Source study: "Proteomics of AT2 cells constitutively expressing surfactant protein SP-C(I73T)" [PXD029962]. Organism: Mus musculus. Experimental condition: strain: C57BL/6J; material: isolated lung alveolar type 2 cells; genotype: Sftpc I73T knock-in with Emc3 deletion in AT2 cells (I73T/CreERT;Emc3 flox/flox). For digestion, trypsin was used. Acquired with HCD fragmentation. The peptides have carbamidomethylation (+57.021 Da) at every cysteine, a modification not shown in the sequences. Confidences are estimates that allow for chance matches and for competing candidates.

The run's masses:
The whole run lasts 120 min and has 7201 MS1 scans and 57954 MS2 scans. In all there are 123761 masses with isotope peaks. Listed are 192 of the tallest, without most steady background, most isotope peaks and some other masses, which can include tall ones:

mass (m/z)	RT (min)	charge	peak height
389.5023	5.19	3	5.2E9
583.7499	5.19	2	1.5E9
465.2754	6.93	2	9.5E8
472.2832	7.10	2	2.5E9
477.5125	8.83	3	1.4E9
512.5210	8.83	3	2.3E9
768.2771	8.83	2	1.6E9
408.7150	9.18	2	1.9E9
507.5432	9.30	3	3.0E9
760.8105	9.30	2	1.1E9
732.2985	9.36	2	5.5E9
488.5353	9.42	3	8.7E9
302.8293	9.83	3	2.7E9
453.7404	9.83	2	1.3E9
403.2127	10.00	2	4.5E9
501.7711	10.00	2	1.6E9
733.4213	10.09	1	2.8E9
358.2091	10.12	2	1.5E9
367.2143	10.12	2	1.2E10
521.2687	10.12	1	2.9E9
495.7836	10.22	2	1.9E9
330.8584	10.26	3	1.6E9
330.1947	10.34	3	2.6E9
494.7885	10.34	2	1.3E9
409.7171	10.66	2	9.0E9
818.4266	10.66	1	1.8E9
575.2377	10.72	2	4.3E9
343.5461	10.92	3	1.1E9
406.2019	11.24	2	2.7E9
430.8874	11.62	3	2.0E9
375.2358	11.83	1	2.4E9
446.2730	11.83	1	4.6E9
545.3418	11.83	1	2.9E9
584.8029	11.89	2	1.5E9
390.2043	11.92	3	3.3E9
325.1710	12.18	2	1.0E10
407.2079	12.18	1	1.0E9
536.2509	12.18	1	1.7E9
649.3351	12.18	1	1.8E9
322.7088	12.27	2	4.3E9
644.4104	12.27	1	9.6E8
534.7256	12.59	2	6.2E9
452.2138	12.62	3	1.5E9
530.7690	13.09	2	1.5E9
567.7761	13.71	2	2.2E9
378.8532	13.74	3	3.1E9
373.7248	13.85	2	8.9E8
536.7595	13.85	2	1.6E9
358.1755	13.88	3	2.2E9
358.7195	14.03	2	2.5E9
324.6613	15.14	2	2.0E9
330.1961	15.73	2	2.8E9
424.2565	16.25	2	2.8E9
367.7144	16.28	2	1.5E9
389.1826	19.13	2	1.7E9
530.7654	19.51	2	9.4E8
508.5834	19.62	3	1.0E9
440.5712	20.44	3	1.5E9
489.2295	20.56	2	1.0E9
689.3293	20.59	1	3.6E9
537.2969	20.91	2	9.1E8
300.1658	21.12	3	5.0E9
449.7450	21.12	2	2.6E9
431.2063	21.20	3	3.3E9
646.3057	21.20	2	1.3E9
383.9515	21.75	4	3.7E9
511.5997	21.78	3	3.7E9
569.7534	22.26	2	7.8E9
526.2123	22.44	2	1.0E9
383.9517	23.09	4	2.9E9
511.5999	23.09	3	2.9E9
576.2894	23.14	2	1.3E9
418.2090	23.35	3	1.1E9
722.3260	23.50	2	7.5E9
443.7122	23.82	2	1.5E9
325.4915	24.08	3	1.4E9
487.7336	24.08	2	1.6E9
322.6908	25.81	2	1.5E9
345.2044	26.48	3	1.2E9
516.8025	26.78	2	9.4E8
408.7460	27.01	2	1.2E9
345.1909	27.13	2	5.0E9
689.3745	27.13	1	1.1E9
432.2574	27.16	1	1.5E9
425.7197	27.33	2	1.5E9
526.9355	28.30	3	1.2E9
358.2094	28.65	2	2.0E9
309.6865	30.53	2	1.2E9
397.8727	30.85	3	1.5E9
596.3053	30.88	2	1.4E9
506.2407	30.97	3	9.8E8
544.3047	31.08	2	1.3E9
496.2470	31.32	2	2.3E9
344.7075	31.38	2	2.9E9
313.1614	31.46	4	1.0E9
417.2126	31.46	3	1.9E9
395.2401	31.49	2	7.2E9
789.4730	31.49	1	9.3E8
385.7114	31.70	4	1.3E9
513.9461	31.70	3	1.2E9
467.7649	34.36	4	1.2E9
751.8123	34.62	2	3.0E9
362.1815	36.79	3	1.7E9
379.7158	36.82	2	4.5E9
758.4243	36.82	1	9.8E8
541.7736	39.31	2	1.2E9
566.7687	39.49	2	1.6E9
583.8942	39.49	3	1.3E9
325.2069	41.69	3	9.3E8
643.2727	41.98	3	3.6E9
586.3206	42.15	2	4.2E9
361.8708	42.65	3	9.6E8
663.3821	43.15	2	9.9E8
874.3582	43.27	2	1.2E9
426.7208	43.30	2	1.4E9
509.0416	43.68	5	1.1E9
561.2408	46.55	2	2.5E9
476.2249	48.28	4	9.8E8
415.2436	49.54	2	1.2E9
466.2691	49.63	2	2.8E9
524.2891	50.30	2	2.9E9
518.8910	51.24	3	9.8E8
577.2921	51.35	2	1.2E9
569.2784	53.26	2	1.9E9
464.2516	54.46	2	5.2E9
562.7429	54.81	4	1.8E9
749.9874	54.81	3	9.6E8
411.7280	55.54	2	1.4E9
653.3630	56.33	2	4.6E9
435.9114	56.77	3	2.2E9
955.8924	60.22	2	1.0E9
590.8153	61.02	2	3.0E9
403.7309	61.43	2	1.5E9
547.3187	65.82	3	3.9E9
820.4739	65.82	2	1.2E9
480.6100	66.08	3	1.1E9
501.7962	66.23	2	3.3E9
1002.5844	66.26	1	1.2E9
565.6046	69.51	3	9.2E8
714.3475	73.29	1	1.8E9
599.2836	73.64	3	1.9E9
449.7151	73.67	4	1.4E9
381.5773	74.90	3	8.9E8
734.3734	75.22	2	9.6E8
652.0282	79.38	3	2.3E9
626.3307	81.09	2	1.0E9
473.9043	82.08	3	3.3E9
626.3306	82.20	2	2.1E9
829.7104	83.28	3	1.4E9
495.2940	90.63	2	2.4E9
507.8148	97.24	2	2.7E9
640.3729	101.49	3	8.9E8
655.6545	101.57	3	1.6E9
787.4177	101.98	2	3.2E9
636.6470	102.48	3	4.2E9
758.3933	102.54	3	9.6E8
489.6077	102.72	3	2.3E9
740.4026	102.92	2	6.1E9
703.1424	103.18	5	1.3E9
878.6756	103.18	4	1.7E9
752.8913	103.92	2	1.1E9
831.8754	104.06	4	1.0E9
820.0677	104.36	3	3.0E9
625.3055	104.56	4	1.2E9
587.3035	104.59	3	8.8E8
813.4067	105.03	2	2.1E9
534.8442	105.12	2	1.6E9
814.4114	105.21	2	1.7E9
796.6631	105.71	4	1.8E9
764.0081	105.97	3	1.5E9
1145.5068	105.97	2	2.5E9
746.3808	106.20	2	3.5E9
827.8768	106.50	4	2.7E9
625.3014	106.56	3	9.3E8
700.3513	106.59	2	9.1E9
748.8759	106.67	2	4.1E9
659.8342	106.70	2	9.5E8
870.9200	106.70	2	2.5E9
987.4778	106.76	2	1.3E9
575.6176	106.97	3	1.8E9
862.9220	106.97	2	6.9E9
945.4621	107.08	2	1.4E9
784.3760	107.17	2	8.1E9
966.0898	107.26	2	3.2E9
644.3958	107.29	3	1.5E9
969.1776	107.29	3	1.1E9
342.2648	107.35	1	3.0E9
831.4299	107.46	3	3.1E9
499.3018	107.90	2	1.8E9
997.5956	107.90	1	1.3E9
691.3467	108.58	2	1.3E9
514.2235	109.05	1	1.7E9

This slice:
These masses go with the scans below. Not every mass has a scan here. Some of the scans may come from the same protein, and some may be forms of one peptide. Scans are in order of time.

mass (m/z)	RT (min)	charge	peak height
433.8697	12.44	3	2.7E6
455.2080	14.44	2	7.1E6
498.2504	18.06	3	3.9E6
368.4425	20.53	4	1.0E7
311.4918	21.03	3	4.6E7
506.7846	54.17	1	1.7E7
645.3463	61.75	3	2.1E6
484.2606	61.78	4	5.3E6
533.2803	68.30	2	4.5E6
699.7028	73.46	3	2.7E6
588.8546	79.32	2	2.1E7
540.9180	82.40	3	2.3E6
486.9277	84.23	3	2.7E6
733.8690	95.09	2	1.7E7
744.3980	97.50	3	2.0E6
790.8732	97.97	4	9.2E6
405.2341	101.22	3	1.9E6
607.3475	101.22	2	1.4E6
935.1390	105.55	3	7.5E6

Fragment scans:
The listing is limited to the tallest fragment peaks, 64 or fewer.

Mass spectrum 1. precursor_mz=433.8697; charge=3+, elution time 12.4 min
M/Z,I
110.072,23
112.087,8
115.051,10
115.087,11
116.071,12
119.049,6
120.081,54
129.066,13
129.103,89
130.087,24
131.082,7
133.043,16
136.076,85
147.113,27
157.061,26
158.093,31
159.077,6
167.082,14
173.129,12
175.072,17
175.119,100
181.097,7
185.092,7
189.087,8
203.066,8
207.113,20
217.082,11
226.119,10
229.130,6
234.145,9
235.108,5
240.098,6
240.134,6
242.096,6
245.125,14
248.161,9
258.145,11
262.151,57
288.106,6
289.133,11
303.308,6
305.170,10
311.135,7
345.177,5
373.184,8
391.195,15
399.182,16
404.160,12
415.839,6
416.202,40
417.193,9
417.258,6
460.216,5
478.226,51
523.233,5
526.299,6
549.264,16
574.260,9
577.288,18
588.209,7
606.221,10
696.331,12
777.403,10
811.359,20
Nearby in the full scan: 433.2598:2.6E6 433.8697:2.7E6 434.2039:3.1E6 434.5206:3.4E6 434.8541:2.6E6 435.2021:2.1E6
ID: AYQCSICNKR
Match confidence: very likely
Other candidates: nothing close
Protein: Zinc finger and BTB domain-containing protein 20 (Zbtb20, Q8K0L9)
Annotation: immonium R-NH3 112.087 | immonium C(cam) 133.043 | immonium Y 136.076 | y1-NH3 158.093 | y1 175.119 | a2 207.113 | b2 235.108 | y3 417.258 | y7-H2O 2+ 460.216 | y4 577.288 | y6 777.403
Likely also present: SDCKDFASESR (3+), giving b2 203.066 | y2 262.151 | y3 391.195 | y4 478.226 | y5 549.264 | b5 606.221 | y6 696.331 | y7 811.359

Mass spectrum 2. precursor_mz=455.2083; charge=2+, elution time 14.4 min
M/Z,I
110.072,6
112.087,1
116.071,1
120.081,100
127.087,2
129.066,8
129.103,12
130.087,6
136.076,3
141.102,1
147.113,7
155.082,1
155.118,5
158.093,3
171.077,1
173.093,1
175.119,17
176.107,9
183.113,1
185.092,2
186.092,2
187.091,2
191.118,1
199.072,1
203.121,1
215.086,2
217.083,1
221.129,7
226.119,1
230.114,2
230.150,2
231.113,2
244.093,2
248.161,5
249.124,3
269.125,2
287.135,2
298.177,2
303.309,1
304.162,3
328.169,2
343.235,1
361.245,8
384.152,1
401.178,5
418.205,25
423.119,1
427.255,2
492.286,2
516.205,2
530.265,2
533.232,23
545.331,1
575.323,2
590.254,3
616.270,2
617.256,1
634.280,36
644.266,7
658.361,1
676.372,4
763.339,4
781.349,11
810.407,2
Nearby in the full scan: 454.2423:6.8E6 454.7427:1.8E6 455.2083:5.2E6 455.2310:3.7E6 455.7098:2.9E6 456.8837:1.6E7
ID: GAFTDNER
Match confidence: near certain
Other candidates: nothing close
Protein: Presequence protease, mitochondrial (Pitrm1, Q8K411)
Annotation: immonium R-NH3 112.087 | immonium F 120.081 | b2 129.066 | y1-NH3 158.093 | y1 175.119 | int(TD-H2O) 199.072 | int(TD) 217.083 | int(FT-CO) 221.129 | int(FT-H2O) 231.113 | int(NE) 244.093 | int(FT) 249.124 | y2-NH3 287.135 | y2 304.162 | y3-NH3 401.178 | y3 418.205 | y4-NH3 516.205 | y4 533.232 | y5-H2O 616.270 | y5-NH3 617.256 | y5 634.280 | y6-H2O 763.339 | y6 781.349

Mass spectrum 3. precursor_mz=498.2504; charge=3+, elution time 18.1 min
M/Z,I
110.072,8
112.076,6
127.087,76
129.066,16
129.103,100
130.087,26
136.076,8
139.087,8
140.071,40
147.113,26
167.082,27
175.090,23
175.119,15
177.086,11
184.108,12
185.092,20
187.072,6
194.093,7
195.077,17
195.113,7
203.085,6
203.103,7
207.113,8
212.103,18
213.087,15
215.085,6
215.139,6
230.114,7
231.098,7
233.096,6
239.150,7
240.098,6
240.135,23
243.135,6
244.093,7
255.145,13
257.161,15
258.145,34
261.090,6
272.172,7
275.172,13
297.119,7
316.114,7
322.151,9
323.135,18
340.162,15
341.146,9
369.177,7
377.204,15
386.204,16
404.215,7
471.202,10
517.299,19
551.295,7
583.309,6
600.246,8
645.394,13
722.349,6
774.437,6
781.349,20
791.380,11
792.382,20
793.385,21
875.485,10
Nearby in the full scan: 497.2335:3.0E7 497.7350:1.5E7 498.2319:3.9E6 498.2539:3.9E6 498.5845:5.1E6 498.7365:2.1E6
ID: QTQMETEKLEQK
Match confidence: near certain
Other candidates: nothing close
Protein: Presequence protease, mitochondrial (Pitrm1, Q8K411)
Annotation: y1-H2O 129.103 | y1-NH3 130.087 | y1 147.113 | b2-H2O 212.103 | b2-NH3 213.087 | b2 230.114 | y2-H2O 257.161 | y2-NH3 258.145 | y2 275.172 | b3-H2O 340.162 | b3-NH3 341.146 | y3-H2O 386.204 | y3 404.215 | b4-H2O 471.202 | y4 517.299 | b5-H2O 600.246 | y5 645.394 | y6 774.437 | y7 875.485

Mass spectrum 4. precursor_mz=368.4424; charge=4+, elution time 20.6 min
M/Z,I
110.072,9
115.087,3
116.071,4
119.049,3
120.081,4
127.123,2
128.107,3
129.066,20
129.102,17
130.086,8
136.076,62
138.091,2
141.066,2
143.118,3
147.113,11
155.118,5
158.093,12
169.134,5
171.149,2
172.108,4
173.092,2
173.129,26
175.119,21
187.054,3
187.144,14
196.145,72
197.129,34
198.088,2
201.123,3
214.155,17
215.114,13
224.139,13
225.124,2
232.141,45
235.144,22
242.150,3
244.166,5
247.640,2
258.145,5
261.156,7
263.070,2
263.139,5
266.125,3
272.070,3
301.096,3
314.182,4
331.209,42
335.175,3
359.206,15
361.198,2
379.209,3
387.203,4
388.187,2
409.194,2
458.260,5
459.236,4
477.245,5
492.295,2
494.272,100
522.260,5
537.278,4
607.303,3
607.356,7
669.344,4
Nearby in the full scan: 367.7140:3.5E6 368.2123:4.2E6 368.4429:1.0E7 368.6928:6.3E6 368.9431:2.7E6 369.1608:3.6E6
ID: unassigned

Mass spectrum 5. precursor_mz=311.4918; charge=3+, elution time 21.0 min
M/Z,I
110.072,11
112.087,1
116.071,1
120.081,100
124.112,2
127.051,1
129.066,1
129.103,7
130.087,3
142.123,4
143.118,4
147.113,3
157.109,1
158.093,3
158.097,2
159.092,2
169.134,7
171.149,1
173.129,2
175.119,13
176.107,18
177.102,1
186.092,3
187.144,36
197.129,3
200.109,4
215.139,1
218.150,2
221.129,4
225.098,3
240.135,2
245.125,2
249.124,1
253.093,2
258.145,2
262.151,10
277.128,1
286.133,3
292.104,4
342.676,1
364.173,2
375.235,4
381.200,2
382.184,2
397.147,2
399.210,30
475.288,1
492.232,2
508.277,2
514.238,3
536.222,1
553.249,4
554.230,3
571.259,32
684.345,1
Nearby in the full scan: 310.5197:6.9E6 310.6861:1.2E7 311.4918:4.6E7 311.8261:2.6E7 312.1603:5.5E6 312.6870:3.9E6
ID: FTIGDHSR
Match confidence: near certain
Other candidates: nothing close
Protein: WD repeat-containing protein 1 (Wdr1, O88342)
Annotation: immonium H 110.072 | immonium R-NH3 112.087 | immonium F 120.081 | y1-H2O 157.109 | y1-NH3 158.093 | y1 175.119 | int(TI-CO) 187.144 | int(TI-H2O) 197.129 | y3 2+ 200.109 | int(TI) 215.139 | a2 221.129 | int(HS) 225.098 | y2-NH3 245.125 | b2 249.124 | int(DH) 253.093 | y2 262.151 | y5-H2O 2+ 277.128 | y5 2+ 286.133 | y6 2+ 342.676 | y3-H2O 381.200 | y3-NH3 382.184 | int(GDHS) 397.147 | y3 399.210 | y4 514.238 | y5-H2O 553.249 | y5-NH3 554.230 | y5 571.259 | y6 684.345

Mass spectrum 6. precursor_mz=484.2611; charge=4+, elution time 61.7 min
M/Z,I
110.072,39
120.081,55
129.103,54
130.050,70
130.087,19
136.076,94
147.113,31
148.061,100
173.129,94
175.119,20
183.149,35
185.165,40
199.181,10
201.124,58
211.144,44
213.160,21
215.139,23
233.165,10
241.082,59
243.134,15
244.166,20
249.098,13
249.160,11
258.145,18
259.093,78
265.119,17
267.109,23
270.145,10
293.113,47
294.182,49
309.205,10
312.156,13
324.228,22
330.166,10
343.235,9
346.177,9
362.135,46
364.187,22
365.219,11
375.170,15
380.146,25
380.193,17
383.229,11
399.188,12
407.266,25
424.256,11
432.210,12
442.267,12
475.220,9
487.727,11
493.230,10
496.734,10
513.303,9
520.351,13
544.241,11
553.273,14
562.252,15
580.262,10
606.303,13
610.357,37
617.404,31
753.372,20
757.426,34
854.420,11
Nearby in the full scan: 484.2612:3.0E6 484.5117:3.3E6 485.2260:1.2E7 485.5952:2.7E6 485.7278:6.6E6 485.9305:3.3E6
ID: LEHENPRDPQTPLIFK
Match confidence: very likely
Other candidates: nothing close
Protein: Presequence protease, mitochondrial (Pitrm1, Q8K411)
Annotation: immonium H 110.072 | immonium F 120.081 | y1-H2O 129.103 | y1-NH3 130.087 | y1 147.113 | a2 215.139 | b2 243.134 | y2 294.182 | y5 2+ 309.205 | b3 380.193 | y3 407.266 | y4 520.351 | y5 617.404

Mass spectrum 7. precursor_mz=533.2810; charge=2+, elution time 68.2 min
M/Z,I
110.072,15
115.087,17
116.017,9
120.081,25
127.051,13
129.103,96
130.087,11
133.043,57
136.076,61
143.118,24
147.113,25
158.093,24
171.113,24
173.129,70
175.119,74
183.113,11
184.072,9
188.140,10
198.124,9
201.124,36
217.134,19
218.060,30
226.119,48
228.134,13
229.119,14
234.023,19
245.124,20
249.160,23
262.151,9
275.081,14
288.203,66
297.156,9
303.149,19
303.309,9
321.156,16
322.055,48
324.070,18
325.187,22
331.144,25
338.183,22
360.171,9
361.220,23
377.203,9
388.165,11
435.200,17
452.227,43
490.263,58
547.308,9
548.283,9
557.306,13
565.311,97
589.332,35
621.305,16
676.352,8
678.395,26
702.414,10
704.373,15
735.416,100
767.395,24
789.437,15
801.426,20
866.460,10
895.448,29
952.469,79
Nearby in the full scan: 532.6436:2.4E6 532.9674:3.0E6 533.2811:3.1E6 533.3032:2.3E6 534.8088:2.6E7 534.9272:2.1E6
ID: LGCGILNYR
Match confidence: near certain
Other candidates: nothing close
Protein: Presequence protease, mitochondrial (Pitrm1, Q8K411)
Annotation: immonium C(cam) 133.043 | immonium Y 136.076 | a2 143.118 | y1-NH3 158.093 | b2 171.113 | y1 175.119 | int(GCG) 275.081 | a3 303.149 | y2-NH3 321.156 | b3 331.144 | y2 338.183 | a4 360.171 | b4 388.165 | y3-NH3 435.200 | y3 452.227 | y4-NH3 548.283 | y4 565.311 | y5 678.395 | y6 735.416 | y7 895.448 | y8 952.469

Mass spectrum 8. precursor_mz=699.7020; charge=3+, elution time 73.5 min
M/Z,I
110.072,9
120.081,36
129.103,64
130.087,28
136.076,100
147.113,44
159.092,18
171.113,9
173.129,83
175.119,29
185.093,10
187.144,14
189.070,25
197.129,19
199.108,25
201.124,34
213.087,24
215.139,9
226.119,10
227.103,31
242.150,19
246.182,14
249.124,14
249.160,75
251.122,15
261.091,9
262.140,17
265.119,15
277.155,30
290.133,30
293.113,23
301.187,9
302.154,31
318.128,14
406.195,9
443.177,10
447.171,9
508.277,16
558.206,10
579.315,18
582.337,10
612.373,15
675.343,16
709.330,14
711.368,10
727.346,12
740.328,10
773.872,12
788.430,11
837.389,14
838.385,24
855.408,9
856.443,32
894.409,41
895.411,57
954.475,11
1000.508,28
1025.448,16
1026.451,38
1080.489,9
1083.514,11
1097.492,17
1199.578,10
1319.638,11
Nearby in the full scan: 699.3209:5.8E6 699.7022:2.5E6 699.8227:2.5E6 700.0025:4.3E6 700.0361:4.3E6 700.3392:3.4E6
ID: KQELIEDLQPDISQNAQK
Match confidence: very likely
Other candidates: nothing close
Protein: Protein Hook homolog 1 (Hook1, Q8BIL5)
Annotation: y1-H2O 129.103 | y1-NH3 130.087 | y1 147.113 | b3-NH3 2+ 185.093 | b5 612.373 | y6 675.343 | y7 788.430 | b7 856.443 | y9 1000.508

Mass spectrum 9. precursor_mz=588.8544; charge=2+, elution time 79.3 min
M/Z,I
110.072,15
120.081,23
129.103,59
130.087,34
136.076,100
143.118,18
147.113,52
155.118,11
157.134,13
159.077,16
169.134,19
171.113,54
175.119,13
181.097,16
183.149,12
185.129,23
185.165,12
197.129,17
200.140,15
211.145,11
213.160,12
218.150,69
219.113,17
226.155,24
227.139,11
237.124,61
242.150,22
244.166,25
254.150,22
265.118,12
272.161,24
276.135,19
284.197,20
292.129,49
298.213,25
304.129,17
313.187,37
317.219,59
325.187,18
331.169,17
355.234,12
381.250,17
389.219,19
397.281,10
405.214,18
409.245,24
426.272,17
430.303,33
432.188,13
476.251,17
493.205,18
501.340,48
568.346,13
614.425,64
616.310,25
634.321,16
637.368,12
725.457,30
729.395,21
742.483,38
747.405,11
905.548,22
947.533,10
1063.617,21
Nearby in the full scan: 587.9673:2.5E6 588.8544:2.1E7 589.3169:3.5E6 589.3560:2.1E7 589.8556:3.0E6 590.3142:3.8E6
ID: IGTYQLAIVAK
Match confidence: near certain
Other candidates: nothing close
Protein: Methylthioribose-1-phosphate isomerase (Mri1, Q9CQT1)
Annotation: y1-H2O 129.103 | y1-NH3 130.087 | immonium Y 136.076 | a2 143.118 | y1 147.113 | int(LA-CO) 157.134 | int(GT) 159.077 | b2 171.113 | int(LA) 185.129 | int(IV-CO) 185.165 | y2-H2O 200.140 | int(IV) 213.160 | y2 218.150 | int(TY-CO) 237.124 | int(QL) 242.150 | a3 244.166 | b3-H2O 254.150 | int(TY) 265.118 | b3 272.161 | int(AIV) 284.197 | int(YQ) 292.129 | int(LAI) 298.213 | int(QLA) 313.187 | y3 317.219 | int(AIVA) 355.234 | int(LAIV) 397.281 | int(YQL) 405.214 | int(QLAI) 426.272 | y4 430.303 | int(YQLA) 476.251 | y5 501.340 | y6 614.425 | y7-NH3 725.457 | b7-H2O 729.395 | y7 742.483 | b7 747.405 | y8 905.548 | y10 1063.617

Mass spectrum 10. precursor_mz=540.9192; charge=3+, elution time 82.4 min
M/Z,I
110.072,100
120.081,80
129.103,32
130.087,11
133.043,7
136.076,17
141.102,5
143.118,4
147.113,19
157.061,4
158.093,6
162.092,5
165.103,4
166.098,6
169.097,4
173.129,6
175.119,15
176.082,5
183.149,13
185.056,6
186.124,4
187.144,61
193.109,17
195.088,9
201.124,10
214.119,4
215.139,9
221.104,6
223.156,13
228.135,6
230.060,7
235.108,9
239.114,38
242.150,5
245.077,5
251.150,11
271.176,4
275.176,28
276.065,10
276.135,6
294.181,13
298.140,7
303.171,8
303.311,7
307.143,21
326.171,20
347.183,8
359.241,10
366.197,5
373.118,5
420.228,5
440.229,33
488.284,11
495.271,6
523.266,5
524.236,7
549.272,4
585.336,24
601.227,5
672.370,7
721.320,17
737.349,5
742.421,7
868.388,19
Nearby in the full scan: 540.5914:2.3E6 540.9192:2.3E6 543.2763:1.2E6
ID: CDPIDFSNSPEALR
Match confidence: near certain
Other candidates: nothing close
Protein: Very long chain fatty acid elongase 1 (Elovl1, Q9JLJ5)
Annotation: immonium F 120.081 | a1 133.043 | y1-NH3 158.093 | y1 175.119 | y2-NH3 271.176 | b2 276.065 | int(PEA) 298.140 | int(DPI) 326.171 | y3 359.241 | b3 373.118 | y4 488.284 | y5 585.336 | b5 601.227 | y6 672.370

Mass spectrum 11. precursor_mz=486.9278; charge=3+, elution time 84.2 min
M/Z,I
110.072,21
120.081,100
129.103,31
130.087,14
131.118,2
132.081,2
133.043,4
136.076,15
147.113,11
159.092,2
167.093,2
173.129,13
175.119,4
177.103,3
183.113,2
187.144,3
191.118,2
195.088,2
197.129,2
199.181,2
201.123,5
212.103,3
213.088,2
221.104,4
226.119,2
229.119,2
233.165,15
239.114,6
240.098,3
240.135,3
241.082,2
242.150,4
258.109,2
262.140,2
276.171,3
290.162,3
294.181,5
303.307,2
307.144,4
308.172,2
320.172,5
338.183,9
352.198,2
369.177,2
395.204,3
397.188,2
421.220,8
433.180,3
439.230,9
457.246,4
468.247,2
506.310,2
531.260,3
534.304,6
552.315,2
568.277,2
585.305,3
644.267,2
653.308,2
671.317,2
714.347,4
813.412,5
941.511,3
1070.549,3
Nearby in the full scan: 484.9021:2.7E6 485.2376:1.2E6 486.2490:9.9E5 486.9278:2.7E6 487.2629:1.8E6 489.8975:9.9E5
ID: FLQEKVEQYFK
Match confidence: near certain
Other candidates: nothing close
Protein: Presequence protease, mitochondrial (Pitrm1, Q8K411)
Annotation: immonium F 120.081 | y1-H2O 129.103 | y1-NH3 130.087 | immonium Y 136.076 | y1 147.113 | int(VE-CO) 201.123 | int(VE) 229.119 | a2 233.165 | int(QE-H2O) 240.098 | int(LQ) 242.150 | int(QE) 258.109 | y2-H2O 276.171 | y2 294.181 | y3 457.246 | y4-NH3 568.277 | y4 585.305 | y5 714.347 | y6 813.412 | y7 941.511 | y8 1070.549

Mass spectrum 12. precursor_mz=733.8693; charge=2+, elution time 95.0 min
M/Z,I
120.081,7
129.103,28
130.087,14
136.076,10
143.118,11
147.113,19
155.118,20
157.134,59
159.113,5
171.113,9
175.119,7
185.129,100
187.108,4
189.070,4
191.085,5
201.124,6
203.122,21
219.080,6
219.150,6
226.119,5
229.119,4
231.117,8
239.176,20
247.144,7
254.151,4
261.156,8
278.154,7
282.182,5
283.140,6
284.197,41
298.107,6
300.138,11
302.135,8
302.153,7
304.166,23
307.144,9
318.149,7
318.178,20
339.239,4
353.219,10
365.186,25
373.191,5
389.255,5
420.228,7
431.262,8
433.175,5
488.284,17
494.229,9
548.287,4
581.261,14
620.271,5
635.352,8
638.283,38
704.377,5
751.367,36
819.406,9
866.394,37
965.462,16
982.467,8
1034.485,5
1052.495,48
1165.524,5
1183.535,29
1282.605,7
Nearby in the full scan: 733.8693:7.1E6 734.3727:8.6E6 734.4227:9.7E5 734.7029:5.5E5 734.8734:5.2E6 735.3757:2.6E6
ID: LAVMSVDLGSESMK
Match confidence: near certain
Other candidates: nothing close
Protein: Hypoxia up-regulated protein 1 (Hyou1, Q9JKR6)
Annotation: y1-H2O 129.103 | y1-NH3 130.087 | int(AV-CO) 143.118 | y1 147.113 | a2 157.134 | int(SV-CO) 159.113 | int(AV) 171.113 | b2 185.129 | int(SV) 187.108 | int(MS-CO) 191.085 | int(DL-CO) 201.124 | int(VM-CO) 203.122 | int(MS) 219.080 | int(DL) 229.119 | int(VM) 231.117 | y2 278.154 | b3 284.197 | int(VMS-H2O) 300.138 | int(SVD) 302.135 | int(AVM) 302.153 | int(VMS) 318.149 | y3 365.186 | int(MSVD) 433.175 | y4 494.229 | y5 581.261 | y6-H2O 620.271 | y6 638.283 | y7 751.367 | y8 866.394 | y9 965.462 | y10-H2O 1034.485 | y10 1052.495 | y11-H2O 1165.524 | y11 1183.535 | y12 1282.605

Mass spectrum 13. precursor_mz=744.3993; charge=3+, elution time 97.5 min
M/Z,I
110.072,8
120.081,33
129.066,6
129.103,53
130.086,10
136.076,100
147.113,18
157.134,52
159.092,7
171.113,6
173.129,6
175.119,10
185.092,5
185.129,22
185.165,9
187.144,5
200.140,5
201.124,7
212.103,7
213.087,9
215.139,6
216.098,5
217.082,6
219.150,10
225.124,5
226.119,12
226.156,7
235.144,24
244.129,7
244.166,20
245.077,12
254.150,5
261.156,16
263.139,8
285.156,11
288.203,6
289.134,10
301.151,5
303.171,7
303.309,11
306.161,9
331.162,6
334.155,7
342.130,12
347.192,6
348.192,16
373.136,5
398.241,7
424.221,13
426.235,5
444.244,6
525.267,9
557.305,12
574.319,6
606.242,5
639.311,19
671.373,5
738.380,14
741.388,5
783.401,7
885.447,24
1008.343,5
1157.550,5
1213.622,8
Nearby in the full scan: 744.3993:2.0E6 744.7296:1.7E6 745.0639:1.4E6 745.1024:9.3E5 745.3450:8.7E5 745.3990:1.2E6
ID: ALYVSDKLQAGTVFVNTYNK
Match confidence: near certain
Other candidates: nothing close
Protein: Cytosolic 10-formyltetrahydrofolate dehydrogenase (Aldh1l1, Q8R0Y6)
Annotation: immonium F 120.081 | int(AG) 129.066 | y1-H2O 129.103 | y1-NH3 130.086 | immonium Y 136.076 | y1 147.113 | a2 157.134 | int(TV-CO) 173.129 | b2 185.129 | int(TV) 201.124 | int(NT) 216.098 | y2-NH3 244.129 | y2 261.156 | y4 2+ 263.139 | int(SDK) 331.162 | b3 348.192 | y3 424.221 | int(SDKL) 444.244 | y4 525.267 | y5 639.311 | y6 738.380 | y7 885.447 | y11 1213.622

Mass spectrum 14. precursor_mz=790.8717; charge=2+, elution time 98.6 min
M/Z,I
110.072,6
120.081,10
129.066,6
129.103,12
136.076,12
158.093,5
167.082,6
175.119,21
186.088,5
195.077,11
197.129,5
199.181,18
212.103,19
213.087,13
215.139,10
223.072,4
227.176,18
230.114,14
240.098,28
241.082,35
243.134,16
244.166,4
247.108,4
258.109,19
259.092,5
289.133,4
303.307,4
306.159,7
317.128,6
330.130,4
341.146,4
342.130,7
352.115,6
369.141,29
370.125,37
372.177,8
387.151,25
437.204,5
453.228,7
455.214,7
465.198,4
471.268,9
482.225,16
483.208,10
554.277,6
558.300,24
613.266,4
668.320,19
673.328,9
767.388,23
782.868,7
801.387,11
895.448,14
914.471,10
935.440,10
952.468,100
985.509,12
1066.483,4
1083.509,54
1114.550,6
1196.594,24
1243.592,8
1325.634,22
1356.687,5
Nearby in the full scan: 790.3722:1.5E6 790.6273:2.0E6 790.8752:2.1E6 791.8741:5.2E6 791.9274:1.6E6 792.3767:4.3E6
ID: none found

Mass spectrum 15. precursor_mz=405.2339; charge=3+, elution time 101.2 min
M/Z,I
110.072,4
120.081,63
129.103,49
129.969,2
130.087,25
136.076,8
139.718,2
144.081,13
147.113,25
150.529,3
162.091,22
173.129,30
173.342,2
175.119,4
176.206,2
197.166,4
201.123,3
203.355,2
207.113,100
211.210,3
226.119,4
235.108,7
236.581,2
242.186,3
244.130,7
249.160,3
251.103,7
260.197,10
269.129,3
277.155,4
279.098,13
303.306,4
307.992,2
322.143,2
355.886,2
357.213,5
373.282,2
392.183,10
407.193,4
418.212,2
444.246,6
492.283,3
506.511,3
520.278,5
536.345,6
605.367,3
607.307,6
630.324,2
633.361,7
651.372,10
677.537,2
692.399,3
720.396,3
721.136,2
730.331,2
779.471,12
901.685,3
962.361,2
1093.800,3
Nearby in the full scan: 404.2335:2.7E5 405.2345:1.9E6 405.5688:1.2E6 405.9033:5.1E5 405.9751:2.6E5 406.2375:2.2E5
ID: SFSLKDYLIK
Match confidence: near certain
Other candidates: nothing close
Protein: Zinc finger and BTB domain-containing protein 20 (Zbtb20, Q8K0L9)
Annotation: immonium F 120.081 | y1-H2O 129.103 | y1-NH3 130.087 | immonium Y 136.076 | y1 147.113 | int(SL-CO) 173.129 | int(SL) 201.123 | a2 207.113 | b2 235.108 | y2-H2O 242.186 | int(KD) 244.130 | int(YL-CO) 249.160 | int(DY-CO) 251.103 | y2 260.197 | int(YL) 277.155 | int(DY) 279.098 | b3 322.143 | int(LKD) 357.213 | y3 373.282 | int(DYL) 392.183 | int(KDY) 407.193 | int(SLKD) 444.246 | int(LKDY) 520.278 | y4 536.345 | y5-H2O 633.361 | y5 651.372 | y6 779.471

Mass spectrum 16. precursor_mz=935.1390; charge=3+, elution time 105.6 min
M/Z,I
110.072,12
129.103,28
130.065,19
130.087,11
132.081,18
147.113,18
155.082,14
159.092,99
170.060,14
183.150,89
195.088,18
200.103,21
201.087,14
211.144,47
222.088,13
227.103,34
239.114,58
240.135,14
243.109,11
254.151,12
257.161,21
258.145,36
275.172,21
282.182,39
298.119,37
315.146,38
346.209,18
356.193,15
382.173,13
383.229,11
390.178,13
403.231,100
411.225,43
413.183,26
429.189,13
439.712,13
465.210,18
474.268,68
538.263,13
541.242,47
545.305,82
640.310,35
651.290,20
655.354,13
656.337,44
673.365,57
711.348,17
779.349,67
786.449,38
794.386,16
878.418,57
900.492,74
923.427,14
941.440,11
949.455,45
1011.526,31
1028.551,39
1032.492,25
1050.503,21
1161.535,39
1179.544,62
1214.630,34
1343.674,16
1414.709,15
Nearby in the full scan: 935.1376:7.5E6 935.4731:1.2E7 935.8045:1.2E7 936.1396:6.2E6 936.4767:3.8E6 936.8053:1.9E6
ID: THPEWQVATEPIAEWQNIQAAGAQK
Match confidence: near certain
Other candidates: nothing close
Protein: Deoxyguanosine kinase, mitochondrial (Dguok, Q9QX60)
Annotation: immonium H 110.072 | y1-H2O 129.103 | y1-NH3 130.087 | y1 147.113 | immonium W 159.092 | int(PI-CO) 183.150 | int(QA) 200.103 | int(AE) 201.087 | int(PI) 211.144 | int(PE) 227.103 | b2 239.114 | int(QN) 243.109 | y2-H2O 257.161 | y2-NH3 258.145 | y2 275.172 | int(PIA) 282.182 | int(WQ) 315.146 | y3 346.209 | int(QNI) 356.193 | b6 2+ 390.178 | y4 403.231 | int(EPIA) 411.225 | int(PEW) 413.183 | int(WQN) 429.189 | b7 2+ 439.712 | b4 465.210 | y5 474.268 | int(PEWQ) 541.242 | y6 545.305 | int(PEWQV) 640.310 | b5 651.290 | y7-NH3 656.337 | y7 673.365 | int(PEWQVA) 711.348 | b6 779.349 | y8 786.449 | b7 878.418 | y9 900.492 | b8 949.455 | y10-NH3 1011.526 | y10 1028.551 | b9-H2O 1032.492 | b9 1050.503 | b10-H2O 1161.535 | b10 1179.544 | y11 1214.630 | y12 1343.674 | y13 1414.709

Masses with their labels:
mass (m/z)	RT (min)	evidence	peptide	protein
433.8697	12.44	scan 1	AYQCSICNKR	Zbtb20
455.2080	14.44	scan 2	GAFTDNER	Pitrm1
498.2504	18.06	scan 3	QTQMETEKLEQK	Pitrm1
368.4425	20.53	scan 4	not assigned	-
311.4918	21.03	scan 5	FTIGDHSR	Wdr1
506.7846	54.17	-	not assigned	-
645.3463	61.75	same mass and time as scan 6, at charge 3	LEHENPRDPQTPLIFK	Pitrm1
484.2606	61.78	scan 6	LEHENPRDPQTPLIFK	Pitrm1
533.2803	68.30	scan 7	LGCGILNYR	Pitrm1
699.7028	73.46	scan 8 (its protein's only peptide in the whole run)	KQELIEDLQPDISQNAQK	Hook1 (rests on one peptide)
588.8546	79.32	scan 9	IGTYQLAIVAK	Mri1
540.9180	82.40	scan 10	CDPIDFSNSPEALR	Elovl1
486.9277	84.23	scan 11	FLQEKVEQYFK	Pitrm1
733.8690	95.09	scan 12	LAVMSVDLGSESMK	Hyou1
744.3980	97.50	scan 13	ALYVSDKLQAGTVFVNTYNK	Aldh1l1
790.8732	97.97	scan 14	not assigned	-
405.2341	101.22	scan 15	SFSLKDYLIK	Zbtb20
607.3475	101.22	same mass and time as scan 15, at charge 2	SFSLKDYLIK	Zbtb20
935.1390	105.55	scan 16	THPEWQVATEPIAEWQNIQAAGAQK	Dguok

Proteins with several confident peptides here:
- Scans 1 and 15: 2 peptides of Zinc finger and BTB domain-containing protein 20 (Zbtb20, Q8K0L9). These scans cover residues 614-623 and 633-642 of its 741 residues.
- Scans 2, 3, 6, 7 and 11: 5 peptides of Presequence protease, mitochondrial (Pitrm1, Q8K411). These scans cover residues 184-199, 208-215, 484-494, 514-525 and 625-633 of its 1036 residues.